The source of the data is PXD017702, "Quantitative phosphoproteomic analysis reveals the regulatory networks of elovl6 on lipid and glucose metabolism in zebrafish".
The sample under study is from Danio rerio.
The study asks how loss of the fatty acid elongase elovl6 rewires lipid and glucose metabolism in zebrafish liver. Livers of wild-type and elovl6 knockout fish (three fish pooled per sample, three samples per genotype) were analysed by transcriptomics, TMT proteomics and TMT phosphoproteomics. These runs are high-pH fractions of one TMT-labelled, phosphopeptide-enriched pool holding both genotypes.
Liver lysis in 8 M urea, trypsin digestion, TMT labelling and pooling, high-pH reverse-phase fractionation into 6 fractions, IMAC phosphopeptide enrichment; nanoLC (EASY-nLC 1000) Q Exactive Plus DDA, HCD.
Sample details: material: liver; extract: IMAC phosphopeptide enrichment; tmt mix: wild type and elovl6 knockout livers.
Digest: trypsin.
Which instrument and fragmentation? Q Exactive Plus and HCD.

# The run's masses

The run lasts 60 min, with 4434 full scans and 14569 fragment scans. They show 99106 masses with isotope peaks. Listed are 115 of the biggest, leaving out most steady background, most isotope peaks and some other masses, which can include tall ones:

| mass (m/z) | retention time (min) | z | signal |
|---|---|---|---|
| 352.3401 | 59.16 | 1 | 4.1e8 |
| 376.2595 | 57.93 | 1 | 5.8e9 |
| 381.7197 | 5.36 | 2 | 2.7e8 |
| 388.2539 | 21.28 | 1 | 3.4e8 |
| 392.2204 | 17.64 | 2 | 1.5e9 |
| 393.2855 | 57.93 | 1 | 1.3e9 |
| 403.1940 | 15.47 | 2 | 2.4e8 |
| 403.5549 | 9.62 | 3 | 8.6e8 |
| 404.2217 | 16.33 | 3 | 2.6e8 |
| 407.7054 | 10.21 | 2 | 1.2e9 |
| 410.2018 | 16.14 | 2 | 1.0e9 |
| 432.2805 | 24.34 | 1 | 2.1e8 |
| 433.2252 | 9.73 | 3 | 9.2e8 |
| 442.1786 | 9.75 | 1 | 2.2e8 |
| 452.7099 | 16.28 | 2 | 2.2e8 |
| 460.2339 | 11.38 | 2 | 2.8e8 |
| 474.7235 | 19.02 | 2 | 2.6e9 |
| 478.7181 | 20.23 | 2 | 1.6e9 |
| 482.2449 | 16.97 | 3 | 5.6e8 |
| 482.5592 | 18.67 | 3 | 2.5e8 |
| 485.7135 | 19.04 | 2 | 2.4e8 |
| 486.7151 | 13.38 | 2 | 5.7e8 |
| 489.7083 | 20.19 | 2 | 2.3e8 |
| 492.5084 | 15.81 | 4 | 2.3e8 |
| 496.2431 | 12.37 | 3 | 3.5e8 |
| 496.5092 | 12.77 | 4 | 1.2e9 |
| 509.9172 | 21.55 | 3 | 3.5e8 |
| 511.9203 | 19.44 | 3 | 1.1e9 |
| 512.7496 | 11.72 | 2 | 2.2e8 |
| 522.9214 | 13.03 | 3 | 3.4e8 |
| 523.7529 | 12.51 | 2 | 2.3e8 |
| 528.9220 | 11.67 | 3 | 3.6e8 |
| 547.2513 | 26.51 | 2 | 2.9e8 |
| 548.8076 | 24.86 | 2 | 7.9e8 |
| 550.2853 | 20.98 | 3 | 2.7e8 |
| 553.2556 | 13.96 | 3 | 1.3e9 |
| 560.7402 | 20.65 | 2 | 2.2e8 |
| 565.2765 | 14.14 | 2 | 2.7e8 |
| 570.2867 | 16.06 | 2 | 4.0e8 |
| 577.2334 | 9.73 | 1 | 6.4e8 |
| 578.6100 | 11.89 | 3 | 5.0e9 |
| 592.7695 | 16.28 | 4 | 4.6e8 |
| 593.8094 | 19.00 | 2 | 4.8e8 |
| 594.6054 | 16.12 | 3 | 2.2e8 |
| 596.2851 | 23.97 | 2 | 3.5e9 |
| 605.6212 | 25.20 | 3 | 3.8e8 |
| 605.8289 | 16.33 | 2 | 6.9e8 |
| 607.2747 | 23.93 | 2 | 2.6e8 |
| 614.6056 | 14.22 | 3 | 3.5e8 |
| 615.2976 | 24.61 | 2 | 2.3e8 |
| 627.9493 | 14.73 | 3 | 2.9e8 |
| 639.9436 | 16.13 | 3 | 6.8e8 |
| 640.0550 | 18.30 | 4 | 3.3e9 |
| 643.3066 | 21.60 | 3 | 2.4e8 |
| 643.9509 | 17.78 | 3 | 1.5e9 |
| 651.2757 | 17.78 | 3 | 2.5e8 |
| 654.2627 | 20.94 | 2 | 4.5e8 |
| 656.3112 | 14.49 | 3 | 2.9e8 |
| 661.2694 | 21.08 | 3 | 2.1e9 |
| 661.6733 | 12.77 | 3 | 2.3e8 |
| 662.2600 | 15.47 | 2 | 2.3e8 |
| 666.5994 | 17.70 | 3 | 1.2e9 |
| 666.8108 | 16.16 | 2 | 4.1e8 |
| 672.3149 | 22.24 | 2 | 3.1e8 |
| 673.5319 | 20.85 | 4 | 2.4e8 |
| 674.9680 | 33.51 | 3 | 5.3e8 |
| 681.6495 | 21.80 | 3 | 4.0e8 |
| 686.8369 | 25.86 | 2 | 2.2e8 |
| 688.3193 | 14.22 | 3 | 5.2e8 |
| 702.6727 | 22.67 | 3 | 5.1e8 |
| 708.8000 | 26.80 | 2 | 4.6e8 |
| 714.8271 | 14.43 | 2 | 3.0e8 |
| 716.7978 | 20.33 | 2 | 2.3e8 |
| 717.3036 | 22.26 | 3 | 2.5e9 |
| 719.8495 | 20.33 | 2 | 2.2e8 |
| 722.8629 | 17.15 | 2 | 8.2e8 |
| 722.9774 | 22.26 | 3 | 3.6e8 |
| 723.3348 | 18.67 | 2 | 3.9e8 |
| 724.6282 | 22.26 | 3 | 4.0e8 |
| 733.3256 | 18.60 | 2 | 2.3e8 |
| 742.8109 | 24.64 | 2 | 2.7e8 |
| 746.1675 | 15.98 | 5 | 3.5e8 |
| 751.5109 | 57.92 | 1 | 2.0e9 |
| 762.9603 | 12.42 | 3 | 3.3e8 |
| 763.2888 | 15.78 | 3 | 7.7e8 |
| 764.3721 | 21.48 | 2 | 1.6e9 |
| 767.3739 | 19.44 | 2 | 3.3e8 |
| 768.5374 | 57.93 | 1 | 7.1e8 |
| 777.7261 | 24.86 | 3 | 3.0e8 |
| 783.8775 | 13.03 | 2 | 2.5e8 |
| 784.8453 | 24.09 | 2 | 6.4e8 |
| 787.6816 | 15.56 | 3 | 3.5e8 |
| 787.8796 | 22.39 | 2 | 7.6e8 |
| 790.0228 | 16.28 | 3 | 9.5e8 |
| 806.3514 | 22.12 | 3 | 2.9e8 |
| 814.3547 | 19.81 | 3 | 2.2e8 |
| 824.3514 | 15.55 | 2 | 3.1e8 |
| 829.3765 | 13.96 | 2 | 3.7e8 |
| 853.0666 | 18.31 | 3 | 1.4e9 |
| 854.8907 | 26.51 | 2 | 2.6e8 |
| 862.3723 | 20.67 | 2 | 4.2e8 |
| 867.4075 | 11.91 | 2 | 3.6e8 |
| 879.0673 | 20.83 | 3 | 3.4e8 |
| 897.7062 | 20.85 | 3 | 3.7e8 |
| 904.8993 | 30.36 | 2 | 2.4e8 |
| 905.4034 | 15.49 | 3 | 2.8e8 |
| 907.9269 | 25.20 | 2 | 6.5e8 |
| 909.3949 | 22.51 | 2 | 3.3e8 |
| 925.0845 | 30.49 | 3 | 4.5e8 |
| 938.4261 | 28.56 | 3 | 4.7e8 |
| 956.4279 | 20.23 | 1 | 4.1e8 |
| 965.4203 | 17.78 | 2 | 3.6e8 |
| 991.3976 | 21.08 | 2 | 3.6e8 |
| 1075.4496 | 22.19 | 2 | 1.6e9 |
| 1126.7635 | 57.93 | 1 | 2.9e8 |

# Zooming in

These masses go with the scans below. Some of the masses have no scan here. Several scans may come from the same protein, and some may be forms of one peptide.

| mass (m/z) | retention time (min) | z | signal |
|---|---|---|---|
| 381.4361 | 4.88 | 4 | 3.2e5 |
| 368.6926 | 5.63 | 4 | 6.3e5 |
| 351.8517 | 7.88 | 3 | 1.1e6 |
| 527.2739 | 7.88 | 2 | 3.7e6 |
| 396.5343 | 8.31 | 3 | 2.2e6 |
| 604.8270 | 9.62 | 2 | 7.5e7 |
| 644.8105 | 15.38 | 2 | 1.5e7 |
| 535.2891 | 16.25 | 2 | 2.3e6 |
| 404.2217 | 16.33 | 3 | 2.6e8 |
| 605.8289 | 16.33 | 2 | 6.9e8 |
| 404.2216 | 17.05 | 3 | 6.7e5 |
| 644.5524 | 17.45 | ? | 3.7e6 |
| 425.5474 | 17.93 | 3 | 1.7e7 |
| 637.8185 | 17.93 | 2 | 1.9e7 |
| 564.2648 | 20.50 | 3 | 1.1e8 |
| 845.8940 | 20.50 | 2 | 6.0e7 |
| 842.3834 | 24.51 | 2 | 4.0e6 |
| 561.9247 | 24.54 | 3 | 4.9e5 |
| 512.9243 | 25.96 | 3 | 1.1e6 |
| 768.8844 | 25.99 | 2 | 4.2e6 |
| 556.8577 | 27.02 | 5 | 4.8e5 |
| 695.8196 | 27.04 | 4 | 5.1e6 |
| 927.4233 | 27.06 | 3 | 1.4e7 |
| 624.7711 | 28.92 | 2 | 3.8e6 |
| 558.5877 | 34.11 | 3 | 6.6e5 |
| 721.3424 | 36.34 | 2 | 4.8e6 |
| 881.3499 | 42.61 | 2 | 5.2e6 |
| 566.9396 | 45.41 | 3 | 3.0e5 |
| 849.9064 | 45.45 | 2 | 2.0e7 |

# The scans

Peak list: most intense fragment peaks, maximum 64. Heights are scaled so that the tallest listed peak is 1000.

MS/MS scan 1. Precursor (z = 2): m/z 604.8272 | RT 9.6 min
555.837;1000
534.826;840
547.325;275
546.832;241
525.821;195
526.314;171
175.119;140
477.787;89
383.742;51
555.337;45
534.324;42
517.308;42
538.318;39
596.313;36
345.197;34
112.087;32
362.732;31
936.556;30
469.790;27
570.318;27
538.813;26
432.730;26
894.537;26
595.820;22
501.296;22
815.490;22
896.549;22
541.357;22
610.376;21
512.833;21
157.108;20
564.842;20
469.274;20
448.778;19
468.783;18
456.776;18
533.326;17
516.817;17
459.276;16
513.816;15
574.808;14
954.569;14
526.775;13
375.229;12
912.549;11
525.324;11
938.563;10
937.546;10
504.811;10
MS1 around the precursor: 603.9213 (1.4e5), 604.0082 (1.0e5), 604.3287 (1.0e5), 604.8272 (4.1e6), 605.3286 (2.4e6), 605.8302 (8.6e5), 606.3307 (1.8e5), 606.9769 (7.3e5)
Best hit: [TMT6plex]-DRS[Phospho]PIRR
Match probability: 0.90
Also possible: [TMT6plex]-DRS[Phospho]PLRR (confidence 0.05)
The sequence fits with Ile and with Leu.
Protein: RNA binding motif protein 4.2 (rbm4.2, Q803F7)
Interpreted peaks for the leading candidate: imm R-17 = 112.087, y1-18 = 157.108, y1 = 175.119, b1 = 345.197, y6-98(2+) = 383.742, y6(2+) = 432.730, b6-98(2+) = 468.783, b2 = 501.296, y4 = 541.357, p-98(2+) = 555.837, b3-98 = 570.318, p-18(2+) = 595.820, p-17(2+) = 596.313, y5-98 = 610.376, b6-98 = 936.556

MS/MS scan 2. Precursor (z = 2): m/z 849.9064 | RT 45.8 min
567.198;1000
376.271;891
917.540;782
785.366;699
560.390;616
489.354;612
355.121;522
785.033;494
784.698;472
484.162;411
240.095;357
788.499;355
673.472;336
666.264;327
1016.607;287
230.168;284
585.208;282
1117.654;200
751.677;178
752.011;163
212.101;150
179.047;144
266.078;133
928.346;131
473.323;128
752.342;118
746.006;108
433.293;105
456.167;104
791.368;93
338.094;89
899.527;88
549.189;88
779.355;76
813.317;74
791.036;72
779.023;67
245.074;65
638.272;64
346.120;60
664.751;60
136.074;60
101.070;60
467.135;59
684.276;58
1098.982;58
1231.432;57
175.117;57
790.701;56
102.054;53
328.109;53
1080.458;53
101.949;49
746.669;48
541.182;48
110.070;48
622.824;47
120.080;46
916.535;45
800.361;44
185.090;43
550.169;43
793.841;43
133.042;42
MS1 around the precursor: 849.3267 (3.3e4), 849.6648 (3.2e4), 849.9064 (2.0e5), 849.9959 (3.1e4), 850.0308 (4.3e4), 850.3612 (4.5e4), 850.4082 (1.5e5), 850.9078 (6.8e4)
Best hit: [Acetyl]-S[Phospho]QDETVEDLALK[TMT6plex]
Match probability: 0.99
Protein: Protein NOXP20 isoform X1 (fam114a1, A0A8M3B814)
Interpreted peaks: imm Q = 101.070, imm E = 102.054, cleaved tag = 230.168, b2-98 = 240.095, int(DE) = 245.074, int(DET-18) = 328.109, int(DET) = 346.120, b3-98 = 355.121, y1 = 376.271, b4-98 = 484.162, y2 = 489.354, y3 = 560.390, b5-98 = 585.208, y4 = 673.472, b6-98 = 684.276, y5 = 788.499, b7-98 = 813.317, y6-18 = 899.527, y6 = 917.540, b8-98 = 928.346, y7 = 1016.607, y8 = 1117.654

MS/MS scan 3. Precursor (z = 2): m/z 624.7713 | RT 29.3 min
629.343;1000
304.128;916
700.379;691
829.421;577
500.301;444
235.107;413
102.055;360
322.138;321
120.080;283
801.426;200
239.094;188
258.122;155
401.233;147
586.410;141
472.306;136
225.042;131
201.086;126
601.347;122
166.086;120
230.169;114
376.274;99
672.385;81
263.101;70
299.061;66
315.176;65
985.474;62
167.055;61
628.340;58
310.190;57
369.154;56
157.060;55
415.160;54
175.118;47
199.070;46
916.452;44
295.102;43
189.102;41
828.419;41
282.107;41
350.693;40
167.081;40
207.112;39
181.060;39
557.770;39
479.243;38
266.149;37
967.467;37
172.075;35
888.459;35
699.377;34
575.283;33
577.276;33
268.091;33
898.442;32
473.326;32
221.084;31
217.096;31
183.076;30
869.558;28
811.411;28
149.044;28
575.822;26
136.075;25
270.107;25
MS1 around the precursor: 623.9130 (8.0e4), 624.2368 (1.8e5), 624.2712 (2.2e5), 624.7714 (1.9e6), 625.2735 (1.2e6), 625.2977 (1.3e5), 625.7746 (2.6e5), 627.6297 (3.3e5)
Best hit: [TMT6plex]-GGGVEAESS[Phospho]F
Match probability: 0.99
Protein: Solute carrier family 2, facilitated glucose transporter member 9 isoform X1 (slc2a9l2, A0AC58H961)
Interpreted peaks: imm E = 102.055, imm F = 120.080, y1 = 166.086, int(EA-18) = 183.076, int(EA) = 201.086, cleaved tag = 230.169, y2-98 = 235.107, y3-98 = 322.138, b3 = 401.233, a4 = 472.306, b4 = 500.301, a5 = 601.347, b5 = 629.343, a6 = 672.385, b6 = 700.379, a7 = 801.426, b7-18 = 811.411, b7 = 829.421, a8 = 888.459, b8-18 = 898.442, b8 = 916.452, b9-98 = 985.474

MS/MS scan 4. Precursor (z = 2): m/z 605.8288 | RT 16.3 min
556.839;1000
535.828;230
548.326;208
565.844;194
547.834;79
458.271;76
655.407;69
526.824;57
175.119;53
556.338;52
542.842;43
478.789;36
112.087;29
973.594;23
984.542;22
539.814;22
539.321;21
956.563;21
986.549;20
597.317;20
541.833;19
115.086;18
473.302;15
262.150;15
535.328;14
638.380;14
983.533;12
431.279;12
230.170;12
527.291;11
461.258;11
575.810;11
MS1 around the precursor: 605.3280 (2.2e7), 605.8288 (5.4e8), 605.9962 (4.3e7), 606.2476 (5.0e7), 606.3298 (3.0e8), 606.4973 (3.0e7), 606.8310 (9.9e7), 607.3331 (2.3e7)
Best hit: [TMT6plex]-SRLS[Phospho]PVSR
Match probability: 0.98
Protein: RNA binding motif protein 4.2 (rbm4.2, Q803F7)
Interpreted peaks: imm R-17 = 112.087, y1 = 175.119, cleaved tag = 230.170, y2 = 262.150, y4 = 458.271, b2 = 473.302, y5-98 = 527.291, p-98(2+) = 556.839, p-17(2+) = 597.317, b4-98 = 655.407

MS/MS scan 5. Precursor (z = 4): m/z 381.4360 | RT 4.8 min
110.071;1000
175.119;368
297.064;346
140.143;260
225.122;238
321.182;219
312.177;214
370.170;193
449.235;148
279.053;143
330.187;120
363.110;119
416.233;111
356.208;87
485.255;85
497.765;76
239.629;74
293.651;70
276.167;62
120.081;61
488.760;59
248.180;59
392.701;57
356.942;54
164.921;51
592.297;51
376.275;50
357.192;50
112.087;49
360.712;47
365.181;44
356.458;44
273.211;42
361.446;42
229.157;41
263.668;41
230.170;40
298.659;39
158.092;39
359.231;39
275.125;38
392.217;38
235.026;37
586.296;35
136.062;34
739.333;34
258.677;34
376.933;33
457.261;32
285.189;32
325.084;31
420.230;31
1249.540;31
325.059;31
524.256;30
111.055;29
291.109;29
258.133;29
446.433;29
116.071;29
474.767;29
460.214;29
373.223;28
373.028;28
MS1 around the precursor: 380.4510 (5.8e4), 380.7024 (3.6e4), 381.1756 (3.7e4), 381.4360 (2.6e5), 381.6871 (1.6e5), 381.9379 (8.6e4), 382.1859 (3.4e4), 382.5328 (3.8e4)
Best hit: [TMT6plex]-ARS[Phospho]DPTHHHR
Match probability: 0.99
Protein: Dual-specificity tyrosine-(Y)-phosphorylation regulated kinase 1A, b isoform X1 (dyrk1ab, A0AC58HA64)
Interpreted peaks: imm H = 110.071, imm R-17 = 112.087, y1-17 = 158.092, y1 = 175.119, y3(2+) = 225.122, b2(2+) = 229.157, cleaved tag = 230.170, b3-98(2+) = 263.668, a1 = 273.211, int(HH) = 275.125, y4(2+) = 293.651, y2 = 312.177, b4-98(2+) = 321.182, p-98(4+) = 356.942, p-98(4+) 13C = 357.192, b4(2+) = 370.170, p-18(4+) = 376.933, y6(2+) = 392.701, b6-98(2+) = 420.230, y3 = 449.235, b6-18(2+) = 460.214, b7-98(2+) = 488.760, y4 = 586.296, b4 = 739.333

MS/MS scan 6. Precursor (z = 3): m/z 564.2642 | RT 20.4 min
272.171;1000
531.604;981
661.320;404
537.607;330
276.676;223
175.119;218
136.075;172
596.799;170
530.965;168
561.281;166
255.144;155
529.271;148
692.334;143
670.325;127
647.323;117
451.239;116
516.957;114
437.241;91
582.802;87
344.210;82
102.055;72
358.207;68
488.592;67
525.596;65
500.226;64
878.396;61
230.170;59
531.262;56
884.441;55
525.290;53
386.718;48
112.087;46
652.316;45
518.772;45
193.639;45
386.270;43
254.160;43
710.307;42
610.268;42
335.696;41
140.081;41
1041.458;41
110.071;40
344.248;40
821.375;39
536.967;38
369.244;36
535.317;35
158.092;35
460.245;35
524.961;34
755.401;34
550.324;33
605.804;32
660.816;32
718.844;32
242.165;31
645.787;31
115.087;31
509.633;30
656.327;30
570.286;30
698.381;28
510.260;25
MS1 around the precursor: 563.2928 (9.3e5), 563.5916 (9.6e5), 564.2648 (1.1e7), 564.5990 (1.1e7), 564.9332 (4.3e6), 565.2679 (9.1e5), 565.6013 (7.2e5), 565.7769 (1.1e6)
Best hit: [TMT6plex]-RPS[Phospho]YGEYGAEPR
Match probability: 0.99
Protein: RNA binding motif protein 4.2 (rbm4.2, Q803F7)
Interpreted peaks: imm E = 102.055, imm R-17 = 112.087, imm Y = 136.075, y1-17 = 158.092, y1 = 175.119, b1(2+) = 193.639, cleaved tag = 230.170, b2(2+) = 242.165, y2-18 = 254.160, y2-17 = 255.144, y2 = 272.171, b3-98(2+) = 276.676, b4-98(2+) = 358.207, b1 = 386.270, b5-98(2+) = 386.718, b6-98(2+) = 451.239, b6(2+) = 500.226, y5 = 529.271, p-98(3+) = 531.604, b8-98(2+) = 561.281, b9-98(2+) = 596.799, b8(2+) = 610.268, b9(2+) = 645.787, b10-98(2+) = 661.320, y6 = 692.334, b10(2+) = 710.307, y7 = 821.375, y8 = 878.396, y9 = 1041.458

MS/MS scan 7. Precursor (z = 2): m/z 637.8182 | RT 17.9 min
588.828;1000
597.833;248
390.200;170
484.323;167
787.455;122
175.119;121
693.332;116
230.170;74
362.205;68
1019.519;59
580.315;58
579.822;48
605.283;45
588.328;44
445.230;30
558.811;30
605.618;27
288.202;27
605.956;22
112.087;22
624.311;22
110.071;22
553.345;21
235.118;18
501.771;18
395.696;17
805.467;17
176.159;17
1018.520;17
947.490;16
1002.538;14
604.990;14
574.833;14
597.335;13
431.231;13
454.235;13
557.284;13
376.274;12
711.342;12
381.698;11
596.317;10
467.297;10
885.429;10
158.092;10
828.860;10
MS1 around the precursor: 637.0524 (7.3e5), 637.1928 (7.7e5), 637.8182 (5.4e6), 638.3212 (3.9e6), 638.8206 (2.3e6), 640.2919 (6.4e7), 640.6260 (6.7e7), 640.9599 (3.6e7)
Best hit: [TMT6plex]-C[Carbamidomethyl]PHS[Phospho]PVLR
Match probability: 0.99
Protein: Glucocorticoid induced 1a (glcci1a, A1L1Q3)
Interpreted peaks: imm H = 110.071, imm R-17 = 112.087, y1-17 = 158.092, y1 = 175.119, cleaved tag = 230.170, int(PH) = 235.118, y2 = 288.202, a1 = 362.205, b1 = 390.200, b5-98(2+) = 395.696, b6-98(2+) = 445.230, y4-17 = 467.297, y4 = 484.323, b7-98(2+) = 501.771, y5-98 = 553.345, p-98(2+) = 588.828, a3 = 596.317, b3 = 624.311, b4-98 = 693.332, y7-98 = 787.455, y7 = 885.429, b7-98 = 1002.538

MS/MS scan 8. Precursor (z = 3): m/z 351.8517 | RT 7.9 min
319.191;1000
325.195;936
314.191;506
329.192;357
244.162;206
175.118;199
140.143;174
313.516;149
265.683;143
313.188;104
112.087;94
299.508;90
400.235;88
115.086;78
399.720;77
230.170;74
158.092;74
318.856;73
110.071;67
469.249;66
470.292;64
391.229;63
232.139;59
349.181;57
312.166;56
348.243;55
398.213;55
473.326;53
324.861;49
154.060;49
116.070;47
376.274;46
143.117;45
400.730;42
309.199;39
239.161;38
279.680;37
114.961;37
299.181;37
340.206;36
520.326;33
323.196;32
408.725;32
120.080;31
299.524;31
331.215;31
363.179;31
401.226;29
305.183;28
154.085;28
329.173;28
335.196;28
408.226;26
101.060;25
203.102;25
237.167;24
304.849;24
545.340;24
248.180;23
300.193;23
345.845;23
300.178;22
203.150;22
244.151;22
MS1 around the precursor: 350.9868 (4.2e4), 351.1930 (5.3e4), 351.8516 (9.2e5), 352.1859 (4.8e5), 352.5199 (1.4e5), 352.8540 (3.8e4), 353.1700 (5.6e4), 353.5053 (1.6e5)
Best hit: [TMT6plex]-TRAS[Phospho]PGR
Match probability: 0.99
Protein: Eukaryotic translation initiation factor 3 subunit F (eif3f, A0A8M1NXK7)
Interpreted peaks: imm R-17 = 112.087, y1-17 = 158.092, y1 = 175.118, cleaved tag = 230.170, y2 = 232.139, b2(2+) = 244.162, b3(2+) = 279.680, y3-17 = 312.166, b4-98(2+) = 314.191, p-98(3+) = 319.191, y3 = 329.192, b1 = 331.215, p-18(3+) = 345.845, b4(2+) = 363.179, b6-98(2+) = 391.229, y4-98 = 398.213, y5-98 = 469.249, b2-17 = 470.292

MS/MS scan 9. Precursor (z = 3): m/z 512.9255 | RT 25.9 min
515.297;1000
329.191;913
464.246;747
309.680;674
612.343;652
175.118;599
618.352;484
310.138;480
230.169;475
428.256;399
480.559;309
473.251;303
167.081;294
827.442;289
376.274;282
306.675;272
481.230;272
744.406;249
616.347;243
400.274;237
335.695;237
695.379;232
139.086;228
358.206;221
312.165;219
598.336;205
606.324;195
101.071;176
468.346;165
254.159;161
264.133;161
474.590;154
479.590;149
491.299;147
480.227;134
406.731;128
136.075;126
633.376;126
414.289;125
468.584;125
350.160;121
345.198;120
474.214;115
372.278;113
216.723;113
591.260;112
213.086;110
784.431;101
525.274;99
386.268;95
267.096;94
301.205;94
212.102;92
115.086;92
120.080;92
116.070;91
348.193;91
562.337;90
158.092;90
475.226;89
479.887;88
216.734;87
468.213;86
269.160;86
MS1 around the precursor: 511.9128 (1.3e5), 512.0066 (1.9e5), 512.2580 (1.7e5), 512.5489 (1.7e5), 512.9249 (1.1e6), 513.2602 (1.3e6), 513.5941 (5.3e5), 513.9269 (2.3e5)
Best hit: [TMT6plex]-GIDTQT[Phospho]PSVPGR
Match probability: 0.98
Protein: Glucocorticoid induced 1a (glcci1a, A1L1Q3)
Interpreted peaks: imm Q = 101.071, y1-17 = 158.092, y1 = 175.118, cleaved tag = 230.169, y6(2+) = 306.675, y3-17 = 312.165, y3 = 329.191, y7-98(2+) = 348.193, a2 = 372.278, b2 = 400.274, y4 = 428.256, b3 = 515.297, b4-18 = 598.336, y6 = 612.343, b4 = 616.347, y7-98 = 695.379, b5 = 744.406, b6-98 = 827.442

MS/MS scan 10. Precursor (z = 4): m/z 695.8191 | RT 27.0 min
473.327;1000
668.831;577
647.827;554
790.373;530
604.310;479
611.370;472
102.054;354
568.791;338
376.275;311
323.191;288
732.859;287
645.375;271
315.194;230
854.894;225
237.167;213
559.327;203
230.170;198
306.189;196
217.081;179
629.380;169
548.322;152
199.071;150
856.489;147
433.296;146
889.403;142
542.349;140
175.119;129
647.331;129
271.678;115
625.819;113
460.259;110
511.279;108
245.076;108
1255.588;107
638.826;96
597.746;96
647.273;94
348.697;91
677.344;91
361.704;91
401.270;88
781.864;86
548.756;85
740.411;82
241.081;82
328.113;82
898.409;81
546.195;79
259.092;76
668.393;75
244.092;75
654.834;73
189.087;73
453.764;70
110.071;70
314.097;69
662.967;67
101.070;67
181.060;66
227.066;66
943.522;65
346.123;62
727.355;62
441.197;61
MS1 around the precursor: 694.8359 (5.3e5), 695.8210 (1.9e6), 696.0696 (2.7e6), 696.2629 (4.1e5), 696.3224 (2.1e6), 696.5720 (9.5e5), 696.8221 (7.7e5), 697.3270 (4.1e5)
Best hit: [TMT6plex]-TEVHPLDDAEQDESEESS[Phospho]PK[TMT6plex]
Match probability: 0.99
Protein: Protein DEK isoform X2 (dek, A0AC58HHF3)
Interpreted peaks: imm Q = 101.070, imm E = 102.054, imm H = 110.071, int(ES-28) = 189.087, int(ES-18) = 199.071, int(ES) = 217.081, int(DE-18) = 227.066, cleaved tag = 230.170, y2(2+) = 237.167, int(EE-18) = 241.081, int(QD) = 244.092, int(DE) = 245.076, int(EE) = 259.092, y3-98(2+) = 271.678, y4-98(2+) = 315.194, int(ESE-18) = 328.113, int(ESE) = 346.123, b4(2+) = 348.697, y1 = 376.275, int(PLDD) = 441.197, b6(2+) = 453.764, b2 = 460.259, y2 = 473.327, b7(2+) = 511.279, y3-98 = 542.349, b3 = 559.327, b8(2+) = 568.791, b9(2+) = 604.310, y4-98 = 629.380, b10(2+) = 668.831, y4 = 727.355, b11(2+) = 732.859, b12-17(2+) = 781.864, b12(2+) = 790.373, b13(2+) = 854.894, b14-18(2+) = 889.403, b14(2+) = 898.409

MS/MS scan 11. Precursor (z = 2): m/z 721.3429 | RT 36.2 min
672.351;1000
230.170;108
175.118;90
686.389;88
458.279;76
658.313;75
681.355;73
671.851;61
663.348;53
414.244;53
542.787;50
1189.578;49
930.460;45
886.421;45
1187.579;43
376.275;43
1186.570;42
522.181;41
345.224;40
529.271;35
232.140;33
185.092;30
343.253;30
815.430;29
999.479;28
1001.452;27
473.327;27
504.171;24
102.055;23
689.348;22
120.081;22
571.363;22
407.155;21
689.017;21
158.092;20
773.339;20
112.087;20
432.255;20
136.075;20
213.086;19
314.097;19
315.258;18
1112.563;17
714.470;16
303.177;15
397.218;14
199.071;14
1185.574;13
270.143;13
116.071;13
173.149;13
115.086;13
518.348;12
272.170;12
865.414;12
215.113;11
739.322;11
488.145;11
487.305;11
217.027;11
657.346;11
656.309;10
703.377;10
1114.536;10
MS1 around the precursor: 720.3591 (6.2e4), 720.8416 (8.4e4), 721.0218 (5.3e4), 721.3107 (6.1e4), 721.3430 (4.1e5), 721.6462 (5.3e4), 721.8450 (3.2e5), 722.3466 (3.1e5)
Best hit: [TMT6plex]-LDIDEDS[Phospho]LGR
Match probability: 0.99
Protein: D site albumin promoter binding protein b isoform X1 (dbpb, A0AC58HH64)
Interpreted peaks: imm E = 102.055, imm R-17 = 112.087, y1-17 = 158.092, y1 = 175.118, y2-17 = 215.113, cleaved tag = 230.170, y2 = 232.140, a1 = 315.258, b1 = 343.253, y3 = 345.224, y4-98 = 414.244, b2 = 458.279, y5-98 = 529.271, b3 = 571.363, y6-98 = 658.313, p-98(2+) = 672.351, b4 = 686.389, y7-98 = 773.339, b5 = 815.430, y8-98 = 886.421, b6 = 930.460, b7-98 = 999.479, y9-98 = 1001.452, b8-98 = 1112.563

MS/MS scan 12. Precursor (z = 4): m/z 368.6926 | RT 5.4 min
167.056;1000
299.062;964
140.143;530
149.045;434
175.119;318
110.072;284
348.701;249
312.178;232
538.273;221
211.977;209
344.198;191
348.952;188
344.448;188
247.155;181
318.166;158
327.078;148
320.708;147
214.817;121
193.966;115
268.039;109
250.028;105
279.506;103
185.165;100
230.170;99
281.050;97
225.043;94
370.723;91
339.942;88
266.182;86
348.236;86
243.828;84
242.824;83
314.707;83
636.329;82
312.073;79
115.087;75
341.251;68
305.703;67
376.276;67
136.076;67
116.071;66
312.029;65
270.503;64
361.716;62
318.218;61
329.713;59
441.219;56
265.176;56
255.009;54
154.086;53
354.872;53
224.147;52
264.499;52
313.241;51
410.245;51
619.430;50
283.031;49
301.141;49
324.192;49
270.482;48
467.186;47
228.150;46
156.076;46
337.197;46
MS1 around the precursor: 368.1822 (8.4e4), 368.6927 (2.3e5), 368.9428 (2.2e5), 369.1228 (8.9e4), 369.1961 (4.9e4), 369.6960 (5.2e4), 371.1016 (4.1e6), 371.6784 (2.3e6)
Best hit: [TMT6plex]-QRRS[Phospho]PPEHR
Match probability: 0.99
Protein: Glucocorticoid induced 1a (glcci1a, A1L1Q3)
Interpreted peaks: imm H = 110.072, y1 = 175.119, b3(3+) = 224.147, cleaved tag = 230.170, y2 = 312.178, y5(2+) = 318.166, p-98(4+) = 344.198, p-98(4+) 13C = 344.448, y3 = 441.219, y4 = 538.273

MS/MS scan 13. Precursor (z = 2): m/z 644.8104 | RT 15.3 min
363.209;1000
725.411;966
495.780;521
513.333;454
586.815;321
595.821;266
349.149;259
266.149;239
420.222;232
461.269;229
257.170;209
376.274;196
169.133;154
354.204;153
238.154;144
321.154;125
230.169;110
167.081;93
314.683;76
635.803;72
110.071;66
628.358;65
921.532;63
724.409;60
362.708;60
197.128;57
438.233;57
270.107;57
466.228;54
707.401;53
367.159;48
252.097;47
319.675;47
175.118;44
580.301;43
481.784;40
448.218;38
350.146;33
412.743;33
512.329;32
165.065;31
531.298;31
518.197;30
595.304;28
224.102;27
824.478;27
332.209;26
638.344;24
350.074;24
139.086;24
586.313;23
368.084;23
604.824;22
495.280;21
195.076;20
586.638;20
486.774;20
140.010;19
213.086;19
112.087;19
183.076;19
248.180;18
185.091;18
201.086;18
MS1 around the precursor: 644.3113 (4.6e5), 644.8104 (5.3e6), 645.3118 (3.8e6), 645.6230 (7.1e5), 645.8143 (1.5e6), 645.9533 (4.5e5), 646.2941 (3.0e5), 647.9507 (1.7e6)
Best hit: [Acetyl]-SAS[Phospho]PVHSARVR
Match probability: 0.60
Protein: Glucocorticoid induced 1a (glcci1a, A1L1Q3), if the peptide is right
Interpreted peaks: imm H = 110.071, imm R-17 = 112.087, int(PV-28) = 169.133, y1 = 175.118, b2-18 = 183.076, int(PV) = 197.128, b2 = 201.086, b3-98 = 270.107, b3-18 = 350.074, y6-18(2+) = 354.204, y6(2+) = 363.209, b4-98 = 367.159, b3 = 368.084, y7(2+) = 412.743, y8(2+) = 461.269, b5-98 = 466.228, y9-98(2+) = 495.780, y10-98(2+) = 531.298, p-98(2+) = 595.821, p-18(2+) = 635.803, y6-18 = 707.401, y6 = 725.411, y7 = 824.478, y8 = 921.532

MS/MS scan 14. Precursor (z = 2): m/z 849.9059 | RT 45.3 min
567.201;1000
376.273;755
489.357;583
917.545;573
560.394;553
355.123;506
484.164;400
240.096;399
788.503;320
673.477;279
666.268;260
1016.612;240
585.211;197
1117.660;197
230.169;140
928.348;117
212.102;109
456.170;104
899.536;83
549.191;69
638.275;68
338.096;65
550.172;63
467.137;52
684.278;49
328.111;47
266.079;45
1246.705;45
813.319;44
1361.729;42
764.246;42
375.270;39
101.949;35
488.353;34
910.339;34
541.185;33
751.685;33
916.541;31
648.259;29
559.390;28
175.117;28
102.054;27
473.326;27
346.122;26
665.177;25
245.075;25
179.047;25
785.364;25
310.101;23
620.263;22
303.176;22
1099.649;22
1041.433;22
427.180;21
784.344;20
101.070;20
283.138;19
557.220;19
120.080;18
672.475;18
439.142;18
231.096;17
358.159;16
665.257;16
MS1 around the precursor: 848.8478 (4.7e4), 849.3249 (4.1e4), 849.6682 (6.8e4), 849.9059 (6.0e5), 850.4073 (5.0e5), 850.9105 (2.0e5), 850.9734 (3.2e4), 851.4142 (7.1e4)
Same precursor as scan 2. The peaks in common include that scan's y1, y2, y3, y4, y5, y6, y7 and y8.
Best hit: [Acetyl]-S[Phospho]QDETVEDLALK[TMT6plex]
Match probability: 0.99
Protein: Protein NOXP20 isoform X1 (fam114a1, A0A8M3B814)
Interpreted peaks: imm Q = 101.070, imm E = 102.054, cleaved tag = 230.169, int(ET) = 231.096, b2-98 = 240.096, int(DE) = 245.075, int(DET-18) = 328.111, int(DET) = 346.122, b3-98 = 355.123, int(EDL) = 358.159, y1 = 376.273, b4-98 = 484.164, y2 = 489.357, y3 = 560.394, b5-98 = 585.211, b5-18 = 665.177, y4 = 673.477, b6-98 = 684.278, b6-18 = 764.246, y5 = 788.503, b7-98 = 813.319, y6-18 = 899.536, y6 = 917.545, b8-98 = 928.348, y7 = 1016.612, b9-98 = 1041.433, y8-18 = 1099.649, y8 = 1117.660, y9 = 1246.705, y10 = 1361.729

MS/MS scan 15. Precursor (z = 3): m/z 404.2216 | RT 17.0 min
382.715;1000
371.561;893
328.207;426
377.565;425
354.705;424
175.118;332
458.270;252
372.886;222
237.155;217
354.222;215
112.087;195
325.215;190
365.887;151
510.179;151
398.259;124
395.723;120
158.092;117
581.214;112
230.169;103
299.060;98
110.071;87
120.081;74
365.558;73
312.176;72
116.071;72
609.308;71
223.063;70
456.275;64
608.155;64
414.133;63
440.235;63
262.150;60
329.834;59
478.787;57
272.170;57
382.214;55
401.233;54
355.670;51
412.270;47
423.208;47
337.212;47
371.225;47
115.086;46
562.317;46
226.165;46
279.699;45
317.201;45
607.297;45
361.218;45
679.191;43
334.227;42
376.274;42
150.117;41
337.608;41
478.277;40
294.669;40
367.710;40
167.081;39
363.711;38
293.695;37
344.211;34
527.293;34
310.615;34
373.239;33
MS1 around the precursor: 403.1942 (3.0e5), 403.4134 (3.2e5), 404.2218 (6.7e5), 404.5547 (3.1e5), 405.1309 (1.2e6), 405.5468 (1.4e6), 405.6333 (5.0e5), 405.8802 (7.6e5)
Same neutral mass as scan 4, in a different charge state. Recurring here: that scan's y1, y2 and y4.
Best hit: [TMT6plex]-SRLS[Phospho]PVSR
Match probability: 0.99
Protein: RNA binding motif protein 4.2 (rbm4.2, Q803F7)
Interpreted peaks: imm R-17 = 112.087, y1-17 = 158.092, y1 = 175.118, cleaved tag = 230.169, b2(2+) = 237.155, y2 = 262.150, b3(2+) = 293.695, b1 = 317.201, b4-98(2+) = 328.207, y3 = 361.218, p-98(3+) = 371.561, b2-17 = 456.275, y4 = 458.270, y5-98 = 527.293

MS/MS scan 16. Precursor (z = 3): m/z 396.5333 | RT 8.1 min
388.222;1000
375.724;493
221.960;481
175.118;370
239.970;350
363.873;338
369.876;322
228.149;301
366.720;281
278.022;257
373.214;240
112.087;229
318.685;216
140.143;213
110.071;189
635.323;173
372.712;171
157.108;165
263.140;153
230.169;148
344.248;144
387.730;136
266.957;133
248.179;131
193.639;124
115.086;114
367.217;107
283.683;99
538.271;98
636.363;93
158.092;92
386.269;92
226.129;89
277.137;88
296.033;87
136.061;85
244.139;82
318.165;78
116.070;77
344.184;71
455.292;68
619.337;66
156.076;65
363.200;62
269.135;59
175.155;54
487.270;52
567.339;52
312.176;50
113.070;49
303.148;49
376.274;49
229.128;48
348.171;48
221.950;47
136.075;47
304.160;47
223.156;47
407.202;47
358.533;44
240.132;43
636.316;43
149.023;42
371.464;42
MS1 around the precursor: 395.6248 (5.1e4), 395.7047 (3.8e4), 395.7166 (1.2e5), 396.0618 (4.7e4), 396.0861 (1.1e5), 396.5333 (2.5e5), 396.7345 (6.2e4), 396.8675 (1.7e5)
Best hit: [TMT6plex]-RS[Phospho]PPEHR
Match probability: 0.50
Protein: Glucocorticoid induced 1a (glcci1a, A1L1Q3), if the peptide is right
Interpreted peaks: imm H = 110.071, imm R-17 = 112.087, y1-18 = 157.108, y1-17 = 158.092, y1 = 175.118, b1(2+) = 193.639, b2-98(2+) = 228.149, cleaved tag = 230.169, b2(2+) = 277.137, y2 = 312.176, y5(2+) = 318.165, p-98(3+) = 363.873, b1 = 386.269, b2-98 = 455.292, y4 = 538.271, y5 = 635.323

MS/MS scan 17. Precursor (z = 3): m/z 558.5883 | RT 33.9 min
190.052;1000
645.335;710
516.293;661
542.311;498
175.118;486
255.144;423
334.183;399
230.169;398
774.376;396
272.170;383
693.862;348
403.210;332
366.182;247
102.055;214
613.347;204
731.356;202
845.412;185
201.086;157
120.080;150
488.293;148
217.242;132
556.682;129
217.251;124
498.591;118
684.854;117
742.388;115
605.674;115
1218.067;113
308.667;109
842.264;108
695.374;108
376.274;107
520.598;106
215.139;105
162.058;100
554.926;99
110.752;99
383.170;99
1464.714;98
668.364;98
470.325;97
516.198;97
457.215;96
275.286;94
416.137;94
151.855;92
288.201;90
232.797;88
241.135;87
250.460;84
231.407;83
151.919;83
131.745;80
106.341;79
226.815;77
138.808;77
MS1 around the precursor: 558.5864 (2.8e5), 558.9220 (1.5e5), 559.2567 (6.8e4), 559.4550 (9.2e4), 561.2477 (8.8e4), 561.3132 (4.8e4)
Best hit: [Acetyl]-M[Oxidation]K[TMT6plex]S[Phospho]DAEELMPR
Match probability: 0.99
Protein: Gem-associated protein 2 (gemin2, A0A8M1N4X7)
Interpreted peaks: imm E = 102.055, a1 = 162.058, y1 = 175.118, b1 = 190.052, int(AE) = 201.086, cleaved tag = 230.169, y2-17 = 255.144, y2 = 272.170, b3-98(2+) = 308.667, b4-98(2+) = 366.182, y3 = 403.210, y4 = 516.293, y5 = 645.335, y10-98(2+) = 693.862, b4-98 = 731.356, y6 = 774.376, y7 = 845.412

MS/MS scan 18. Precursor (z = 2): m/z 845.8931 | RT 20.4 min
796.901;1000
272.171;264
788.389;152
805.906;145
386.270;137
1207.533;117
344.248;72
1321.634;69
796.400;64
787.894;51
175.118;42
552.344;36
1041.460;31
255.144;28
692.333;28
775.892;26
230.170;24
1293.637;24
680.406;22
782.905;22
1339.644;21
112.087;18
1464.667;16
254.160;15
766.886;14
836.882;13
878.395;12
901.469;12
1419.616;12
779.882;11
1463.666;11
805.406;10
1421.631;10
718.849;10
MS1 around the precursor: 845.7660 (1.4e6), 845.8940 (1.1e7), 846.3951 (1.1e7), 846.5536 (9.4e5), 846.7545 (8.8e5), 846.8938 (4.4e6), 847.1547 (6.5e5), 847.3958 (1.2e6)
Same neutral mass as scan 6, at another charge and at about the same time. Recurring here: that scan's b1, y1, y2, y6, y8 and y9.
Best hit: [TMT6plex]-RPS[Phospho]YGEYGAEPR
Match probability: 0.99
Protein: RNA binding motif protein 4.2 (rbm4.2, Q803F7)
Interpreted peaks: imm R-17 = 112.087, y1 = 175.118, cleaved tag = 230.170, y2-18 = 254.160, y2-17 = 255.144, y2 = 272.171, b1 = 386.270, b3-98 = 552.344, y6 = 692.333, p-98(2+) = 796.901, p-18(2+) = 836.882, y8 = 878.395, b6-98 = 901.469, y9 = 1041.460, y11-98 = 1207.533, b10-98 = 1321.634, b10 = 1419.616

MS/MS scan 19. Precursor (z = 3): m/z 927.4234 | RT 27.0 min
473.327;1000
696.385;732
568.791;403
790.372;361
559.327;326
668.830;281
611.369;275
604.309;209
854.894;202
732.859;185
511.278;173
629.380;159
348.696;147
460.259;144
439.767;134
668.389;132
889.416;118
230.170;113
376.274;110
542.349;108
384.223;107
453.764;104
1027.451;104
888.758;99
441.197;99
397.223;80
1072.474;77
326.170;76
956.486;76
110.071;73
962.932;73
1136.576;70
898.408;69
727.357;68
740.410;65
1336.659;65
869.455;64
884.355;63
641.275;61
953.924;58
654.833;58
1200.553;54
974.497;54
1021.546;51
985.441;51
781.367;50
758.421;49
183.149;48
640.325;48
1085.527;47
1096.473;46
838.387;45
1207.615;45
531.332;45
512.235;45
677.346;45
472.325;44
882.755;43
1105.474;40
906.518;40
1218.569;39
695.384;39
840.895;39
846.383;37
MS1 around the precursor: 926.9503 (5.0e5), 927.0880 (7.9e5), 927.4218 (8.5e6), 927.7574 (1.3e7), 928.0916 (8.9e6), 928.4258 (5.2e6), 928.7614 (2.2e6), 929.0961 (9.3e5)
Same neutral mass as scan 10, in a different charge state and at about the same time. Shared peaks include that scan's b10(2+), b11(2+), b12(2+), b13(2+), b14(2+), y1, y2 and y4.
Best hit: [TMT6plex]-TEVHPLDDAEQDESEESS[Phospho]PK[TMT6plex]
Match probability: 0.99
Protein: Protein DEK isoform X2 (dek, A0AC58HHF3)
Interpreted peaks: imm H = 110.071, cleaved tag = 230.170, int(PLD) = 326.170, b4(2+) = 348.696, y1 = 376.274, b5(2+) = 397.223, int(PLDD) = 441.197, b6(2+) = 453.764, b2 = 460.259, y2 = 473.327, b7(2+) = 511.278, int(PLDDA) = 512.235, a3 = 531.332, y3-98 = 542.349, b3 = 559.327, b8(2+) = 568.791, b9(2+) = 604.309, y4-98 = 629.380, y3 = 640.325, int(PLDDAE) = 641.275, a4 = 668.389, b10(2+) = 668.830, b4 = 696.385, y4 = 727.357, b11(2+) = 732.859, y5-98 = 758.421, b12-18(2+) = 781.367, b12(2+) = 790.372, y5-18 = 838.387, b13-17(2+) = 846.383, b13(2+) = 854.894, b14(2+) = 898.408, b6 = 906.518, b15-18(2+) = 953.924, b15(2+) = 962.932, y7-98 = 974.497, y6 = 985.441, b7 = 1021.546, b16(2+) = 1027.451, y7 = 1072.474, b18-98(2+) = 1105.474, b8 = 1136.576, b9 = 1207.615, y9-98 = 1218.569, b10 = 1336.659

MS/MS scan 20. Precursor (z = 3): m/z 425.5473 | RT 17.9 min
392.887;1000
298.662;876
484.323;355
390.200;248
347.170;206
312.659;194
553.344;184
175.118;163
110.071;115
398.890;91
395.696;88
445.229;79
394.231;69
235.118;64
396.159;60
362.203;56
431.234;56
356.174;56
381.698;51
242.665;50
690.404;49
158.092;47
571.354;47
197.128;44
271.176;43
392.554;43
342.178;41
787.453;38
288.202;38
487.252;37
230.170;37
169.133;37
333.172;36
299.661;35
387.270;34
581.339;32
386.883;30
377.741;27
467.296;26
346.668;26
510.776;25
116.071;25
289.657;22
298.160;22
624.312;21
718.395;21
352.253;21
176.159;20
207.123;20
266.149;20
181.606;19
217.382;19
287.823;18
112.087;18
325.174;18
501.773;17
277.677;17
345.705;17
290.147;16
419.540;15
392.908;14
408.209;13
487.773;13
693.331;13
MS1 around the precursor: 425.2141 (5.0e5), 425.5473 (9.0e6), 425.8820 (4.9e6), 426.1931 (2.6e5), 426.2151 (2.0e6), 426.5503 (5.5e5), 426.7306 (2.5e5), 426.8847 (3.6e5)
Same neutral mass as scan 7, at another charge and at about the same time. The peaks in common include scan 7's b1, b3, y1, y2 and y4.
Best hit: [TMT6plex]-C[Carbamidomethyl]PHS[Phospho]PVLR
Match probability: 0.99
Protein: Glucocorticoid induced 1a (glcci1a, A1L1Q3)
Interpreted peaks: imm H = 110.071, imm R-17 = 112.087, y1-17 = 158.092, int(PV-28) = 169.133, y1 = 175.118, int(PV) = 197.128, int(PH-28) = 207.123, cleaved tag = 230.170, int(PH) = 235.118, y4(2+) = 242.665, y2-17 = 271.176, y2 = 288.202, b3(2+) = 312.659, y6-98(2+) = 345.705, b4-98(2+) = 347.170, a1 = 362.203, y3 = 387.270, b1 = 390.200, p-98(3+) = 392.887, y7-98(2+) = 394.231, b5-98(2+) = 395.696, b4(2+) = 396.159, p-18(3+) = 419.540, b6-98(2+) = 445.229, y4-17 = 467.296, y4 = 484.323, b2 = 487.252, b7-98(2+) = 501.773, y5-98 = 553.344, b3 = 624.312, y6-98 = 690.404, b4-98 = 693.331, y7-98 = 787.453

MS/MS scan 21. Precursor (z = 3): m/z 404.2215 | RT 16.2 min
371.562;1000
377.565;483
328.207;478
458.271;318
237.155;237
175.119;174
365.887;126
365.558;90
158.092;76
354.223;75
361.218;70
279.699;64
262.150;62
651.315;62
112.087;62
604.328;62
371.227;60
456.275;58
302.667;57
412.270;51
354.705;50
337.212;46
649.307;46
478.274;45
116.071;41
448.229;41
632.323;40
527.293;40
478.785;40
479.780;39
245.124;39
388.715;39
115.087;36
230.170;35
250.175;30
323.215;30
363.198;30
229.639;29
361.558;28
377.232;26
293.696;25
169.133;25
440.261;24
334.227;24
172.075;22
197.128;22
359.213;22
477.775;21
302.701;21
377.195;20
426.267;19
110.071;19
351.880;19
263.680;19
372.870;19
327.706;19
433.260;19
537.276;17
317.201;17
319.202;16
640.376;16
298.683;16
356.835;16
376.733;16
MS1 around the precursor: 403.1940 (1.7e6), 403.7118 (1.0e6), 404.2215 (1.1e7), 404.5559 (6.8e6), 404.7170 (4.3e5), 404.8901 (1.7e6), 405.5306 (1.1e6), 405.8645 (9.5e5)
The same precursor as scan 15. Recurring here: that scan's b1, b2(2+), b3(2+), y1, y2, y3 and y4.
Best hit: [TMT6plex]-SRLS[Phospho]PVSR
Match probability: 0.99
Protein: RNA binding motif protein 4.2 (rbm4.2, Q803F7)
Interpreted peaks: imm R-17 = 112.087, y1-17 = 158.092, int(PV-28) = 169.133, y1 = 175.119, int(PV) = 197.128, y4(2+) = 229.639, cleaved tag = 230.170, b2(2+) = 237.155, y2-17 = 245.124, y2 = 262.150, b3(2+) = 293.696, b1 = 317.201, b4-98(2+) = 328.207, y3 = 361.218, p-98(3+) = 371.562, b5-98(2+) = 376.733, b4(2+) = 377.195, b6-98(2+) = 426.267, y4-18 = 440.261, b2-17 = 456.275, y4 = 458.271, y5-98 = 527.293, y6-98 = 640.376

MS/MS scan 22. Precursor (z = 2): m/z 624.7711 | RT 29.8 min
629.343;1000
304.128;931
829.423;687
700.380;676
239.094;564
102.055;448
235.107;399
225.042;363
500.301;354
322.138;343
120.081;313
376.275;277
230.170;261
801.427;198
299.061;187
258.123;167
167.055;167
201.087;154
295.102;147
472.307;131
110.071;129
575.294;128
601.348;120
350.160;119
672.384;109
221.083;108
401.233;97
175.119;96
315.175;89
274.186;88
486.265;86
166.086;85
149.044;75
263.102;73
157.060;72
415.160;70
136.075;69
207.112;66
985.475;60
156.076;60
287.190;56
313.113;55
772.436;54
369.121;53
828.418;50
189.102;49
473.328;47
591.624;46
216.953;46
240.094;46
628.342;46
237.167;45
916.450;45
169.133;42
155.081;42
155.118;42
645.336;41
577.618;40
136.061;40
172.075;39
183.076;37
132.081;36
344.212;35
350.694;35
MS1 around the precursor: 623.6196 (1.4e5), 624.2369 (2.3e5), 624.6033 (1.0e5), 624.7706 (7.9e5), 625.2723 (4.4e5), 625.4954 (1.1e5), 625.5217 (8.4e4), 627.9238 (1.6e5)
The same precursor as scan 3. The peaks in common include that scan's b3, b4, b5, b6, b7, b8 and y1.
Best hit: [TMT6plex]-GGGVEAESS[Phospho]F
Match probability: 0.98
Protein: Solute carrier family 2, facilitated glucose transporter member 9 isoform X1 (slc2a9l2, A0AC58H961)
Interpreted peaks: imm E = 102.055, imm F = 120.081, y1 = 166.086, cleaved tag = 230.170, y2-98 = 235.107, b1 = 287.190, y3-98 = 322.138, b2 = 344.212, b3 = 401.233, a4 = 472.307, b4 = 500.301, a5 = 601.348, b5 = 629.343, a6 = 672.384, b6 = 700.380, a7 = 801.427, b7 = 829.423, b8 = 916.450, b9-98 = 985.475

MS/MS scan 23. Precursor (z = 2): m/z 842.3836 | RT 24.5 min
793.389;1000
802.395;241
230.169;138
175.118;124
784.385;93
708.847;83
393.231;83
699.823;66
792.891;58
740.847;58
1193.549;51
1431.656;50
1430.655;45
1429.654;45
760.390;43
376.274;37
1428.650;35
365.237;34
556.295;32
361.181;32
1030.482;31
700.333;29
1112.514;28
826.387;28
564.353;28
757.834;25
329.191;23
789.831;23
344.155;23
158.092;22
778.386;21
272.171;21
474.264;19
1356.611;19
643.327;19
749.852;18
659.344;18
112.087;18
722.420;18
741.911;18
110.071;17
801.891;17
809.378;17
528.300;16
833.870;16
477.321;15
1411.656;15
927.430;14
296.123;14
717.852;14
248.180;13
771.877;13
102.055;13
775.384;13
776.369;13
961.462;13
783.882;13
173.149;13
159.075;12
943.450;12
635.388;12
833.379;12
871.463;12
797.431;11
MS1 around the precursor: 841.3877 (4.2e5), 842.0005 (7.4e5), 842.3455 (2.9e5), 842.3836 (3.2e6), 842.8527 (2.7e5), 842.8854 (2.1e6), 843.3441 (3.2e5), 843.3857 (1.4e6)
Best hit: [TMT6plex]-YYSGGS[Phospho]TGQIGER
Match probability: 0.85
Also possible: [TMT6plex]-YYS[Phospho]GGSTGQIGER (confidence 0.10)
Same sequence; the site is what is uncertain.
Protein: E3 ubiquitin-protein ligase ZNRF1 (znrf2a, B8JKY5)
Interpreted peaks for the leading candidate: imm E = 102.055, imm R-17 = 112.087, y1-17 = 158.092, int(TG) = 159.075, y1 = 175.118, cleaved tag = 230.169, y3-17 = 344.155, y3 = 361.181, a1 = 365.237, b1 = 393.231, y4 = 474.264, a2 = 528.300, b2 = 556.295, b3 = 643.327, y6 = 659.344, y7 = 760.390, p-98(2+) = 793.389, b6-98 = 826.387, p-18(2+) = 833.379, p-17(2+) = 833.870, b7-98 = 927.430, y10-98 = 943.450, y11-98 = 1030.482, b9-98 = 1112.514, y12-98 = 1193.549, b12-98 = 1411.656

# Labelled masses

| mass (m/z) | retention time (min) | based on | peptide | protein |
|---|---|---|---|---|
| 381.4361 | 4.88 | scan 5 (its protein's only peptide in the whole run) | [TMT6plex]-ARS[Phospho]DPTHHHR | dyrk1ab (rests on one peptide) |
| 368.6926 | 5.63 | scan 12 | [TMT6plex]-QRRS[Phospho]PPEHR | glcci1a |
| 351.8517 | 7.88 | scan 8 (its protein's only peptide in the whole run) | [TMT6plex]-TRAS[Phospho]PGR | eif3f (rests on one peptide) |
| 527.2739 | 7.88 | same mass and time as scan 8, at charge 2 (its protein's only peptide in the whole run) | [TMT6plex]-TRAS[Phospho]PGR | eif3f (rests on one peptide) |
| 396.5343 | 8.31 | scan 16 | [TMT6plex]-RS[Phospho]PPEHR (only a guess) | glcci1a, if the peptide is right |
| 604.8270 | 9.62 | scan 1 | [TMT6plex]-DRS[Phospho]PIRR | rbm4.2 |
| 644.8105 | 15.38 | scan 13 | [Acetyl]-SAS[Phospho]PVHSARVR (uncertain) | glcci1a, if the peptide is right |
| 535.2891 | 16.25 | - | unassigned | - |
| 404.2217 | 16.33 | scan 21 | [TMT6plex]-SRLS[Phospho]PVSR | rbm4.2 |
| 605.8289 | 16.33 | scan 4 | [TMT6plex]-SRLS[Phospho]PVSR | rbm4.2 |
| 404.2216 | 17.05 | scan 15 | [TMT6plex]-SRLS[Phospho]PVSR | rbm4.2 |
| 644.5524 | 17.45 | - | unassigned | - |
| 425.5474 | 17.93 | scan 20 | [TMT6plex]-C[Carbamidomethyl]PHS[Phospho]PVLR | glcci1a |
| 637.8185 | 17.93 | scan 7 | [TMT6plex]-C[Carbamidomethyl]PHS[Phospho]PVLR | glcci1a |
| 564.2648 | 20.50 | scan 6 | [TMT6plex]-RPS[Phospho]YGEYGAEPR | rbm4.2 |
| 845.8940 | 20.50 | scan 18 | [TMT6plex]-RPS[Phospho]YGEYGAEPR | rbm4.2 |
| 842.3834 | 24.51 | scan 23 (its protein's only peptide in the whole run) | [TMT6plex]-YYSGGS[Phospho]TGQIGER (site uncertain) | znrf2a (rests on one peptide) |
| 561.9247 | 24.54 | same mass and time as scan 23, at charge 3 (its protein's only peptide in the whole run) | [TMT6plex]-YYSGGS[Phospho]TGQIGER (site uncertain) | znrf2a (rests on one peptide) |
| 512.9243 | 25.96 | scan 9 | [TMT6plex]-GIDTQT[Phospho]PSVPGR | glcci1a |
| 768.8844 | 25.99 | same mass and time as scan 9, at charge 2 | [TMT6plex]-GIDTQT[Phospho]PSVPGR | glcci1a |
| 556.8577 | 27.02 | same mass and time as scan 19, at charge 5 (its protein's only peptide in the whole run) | [TMT6plex]-TEVHPLDDAEQDESEESS[Phospho]PK[TMT6plex] | dek (rests on one peptide) |
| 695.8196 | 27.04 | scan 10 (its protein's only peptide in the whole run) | [TMT6plex]-TEVHPLDDAEQDESEESS[Phospho]PK[TMT6plex] | dek (rests on one peptide) |
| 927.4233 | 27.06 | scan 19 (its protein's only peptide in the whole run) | [TMT6plex]-TEVHPLDDAEQDESEESS[Phospho]PK[TMT6plex] | dek (rests on one peptide) |
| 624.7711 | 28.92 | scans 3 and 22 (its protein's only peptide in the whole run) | [TMT6plex]-GGGVEAESS[Phospho]F | slc2a9l2 (rests on one peptide) |
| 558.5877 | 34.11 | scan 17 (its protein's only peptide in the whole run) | [Acetyl]-M[Oxidation]K[TMT6plex]S[Phospho]DAEELMPR | gemin2 (rests on one peptide) |
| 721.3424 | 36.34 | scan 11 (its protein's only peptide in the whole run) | [TMT6plex]-LDIDEDS[Phospho]LGR | dbpb (rests on one peptide) |
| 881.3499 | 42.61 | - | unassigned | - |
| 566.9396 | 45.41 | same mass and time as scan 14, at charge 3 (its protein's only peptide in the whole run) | [Acetyl]-S[Phospho]QDETVEDLALK[TMT6plex] | fam114a1 (rests on one peptide) |
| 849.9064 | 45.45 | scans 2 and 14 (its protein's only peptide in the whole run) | [Acetyl]-S[Phospho]QDETVEDLALK[TMT6plex] | fam114a1 (rests on one peptide) |

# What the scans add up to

- Scans 1, 4, 6, 15, 18 and 21: 3 peptides of RNA binding motif protein 4.2 (rbm4.2, Q803F7). These scans cover residues 229-240, 337-343 and 356-363 of its 385 residues.
- Scans 7, 9, 12 and 20: 3 peptides of Glucocorticoid induced 1a (glcci1a, A1L1Q3). These scans cover residues 117-125, 131-138 and 343-354 of its 531 residues. Scans 13 and 16 may belong here too.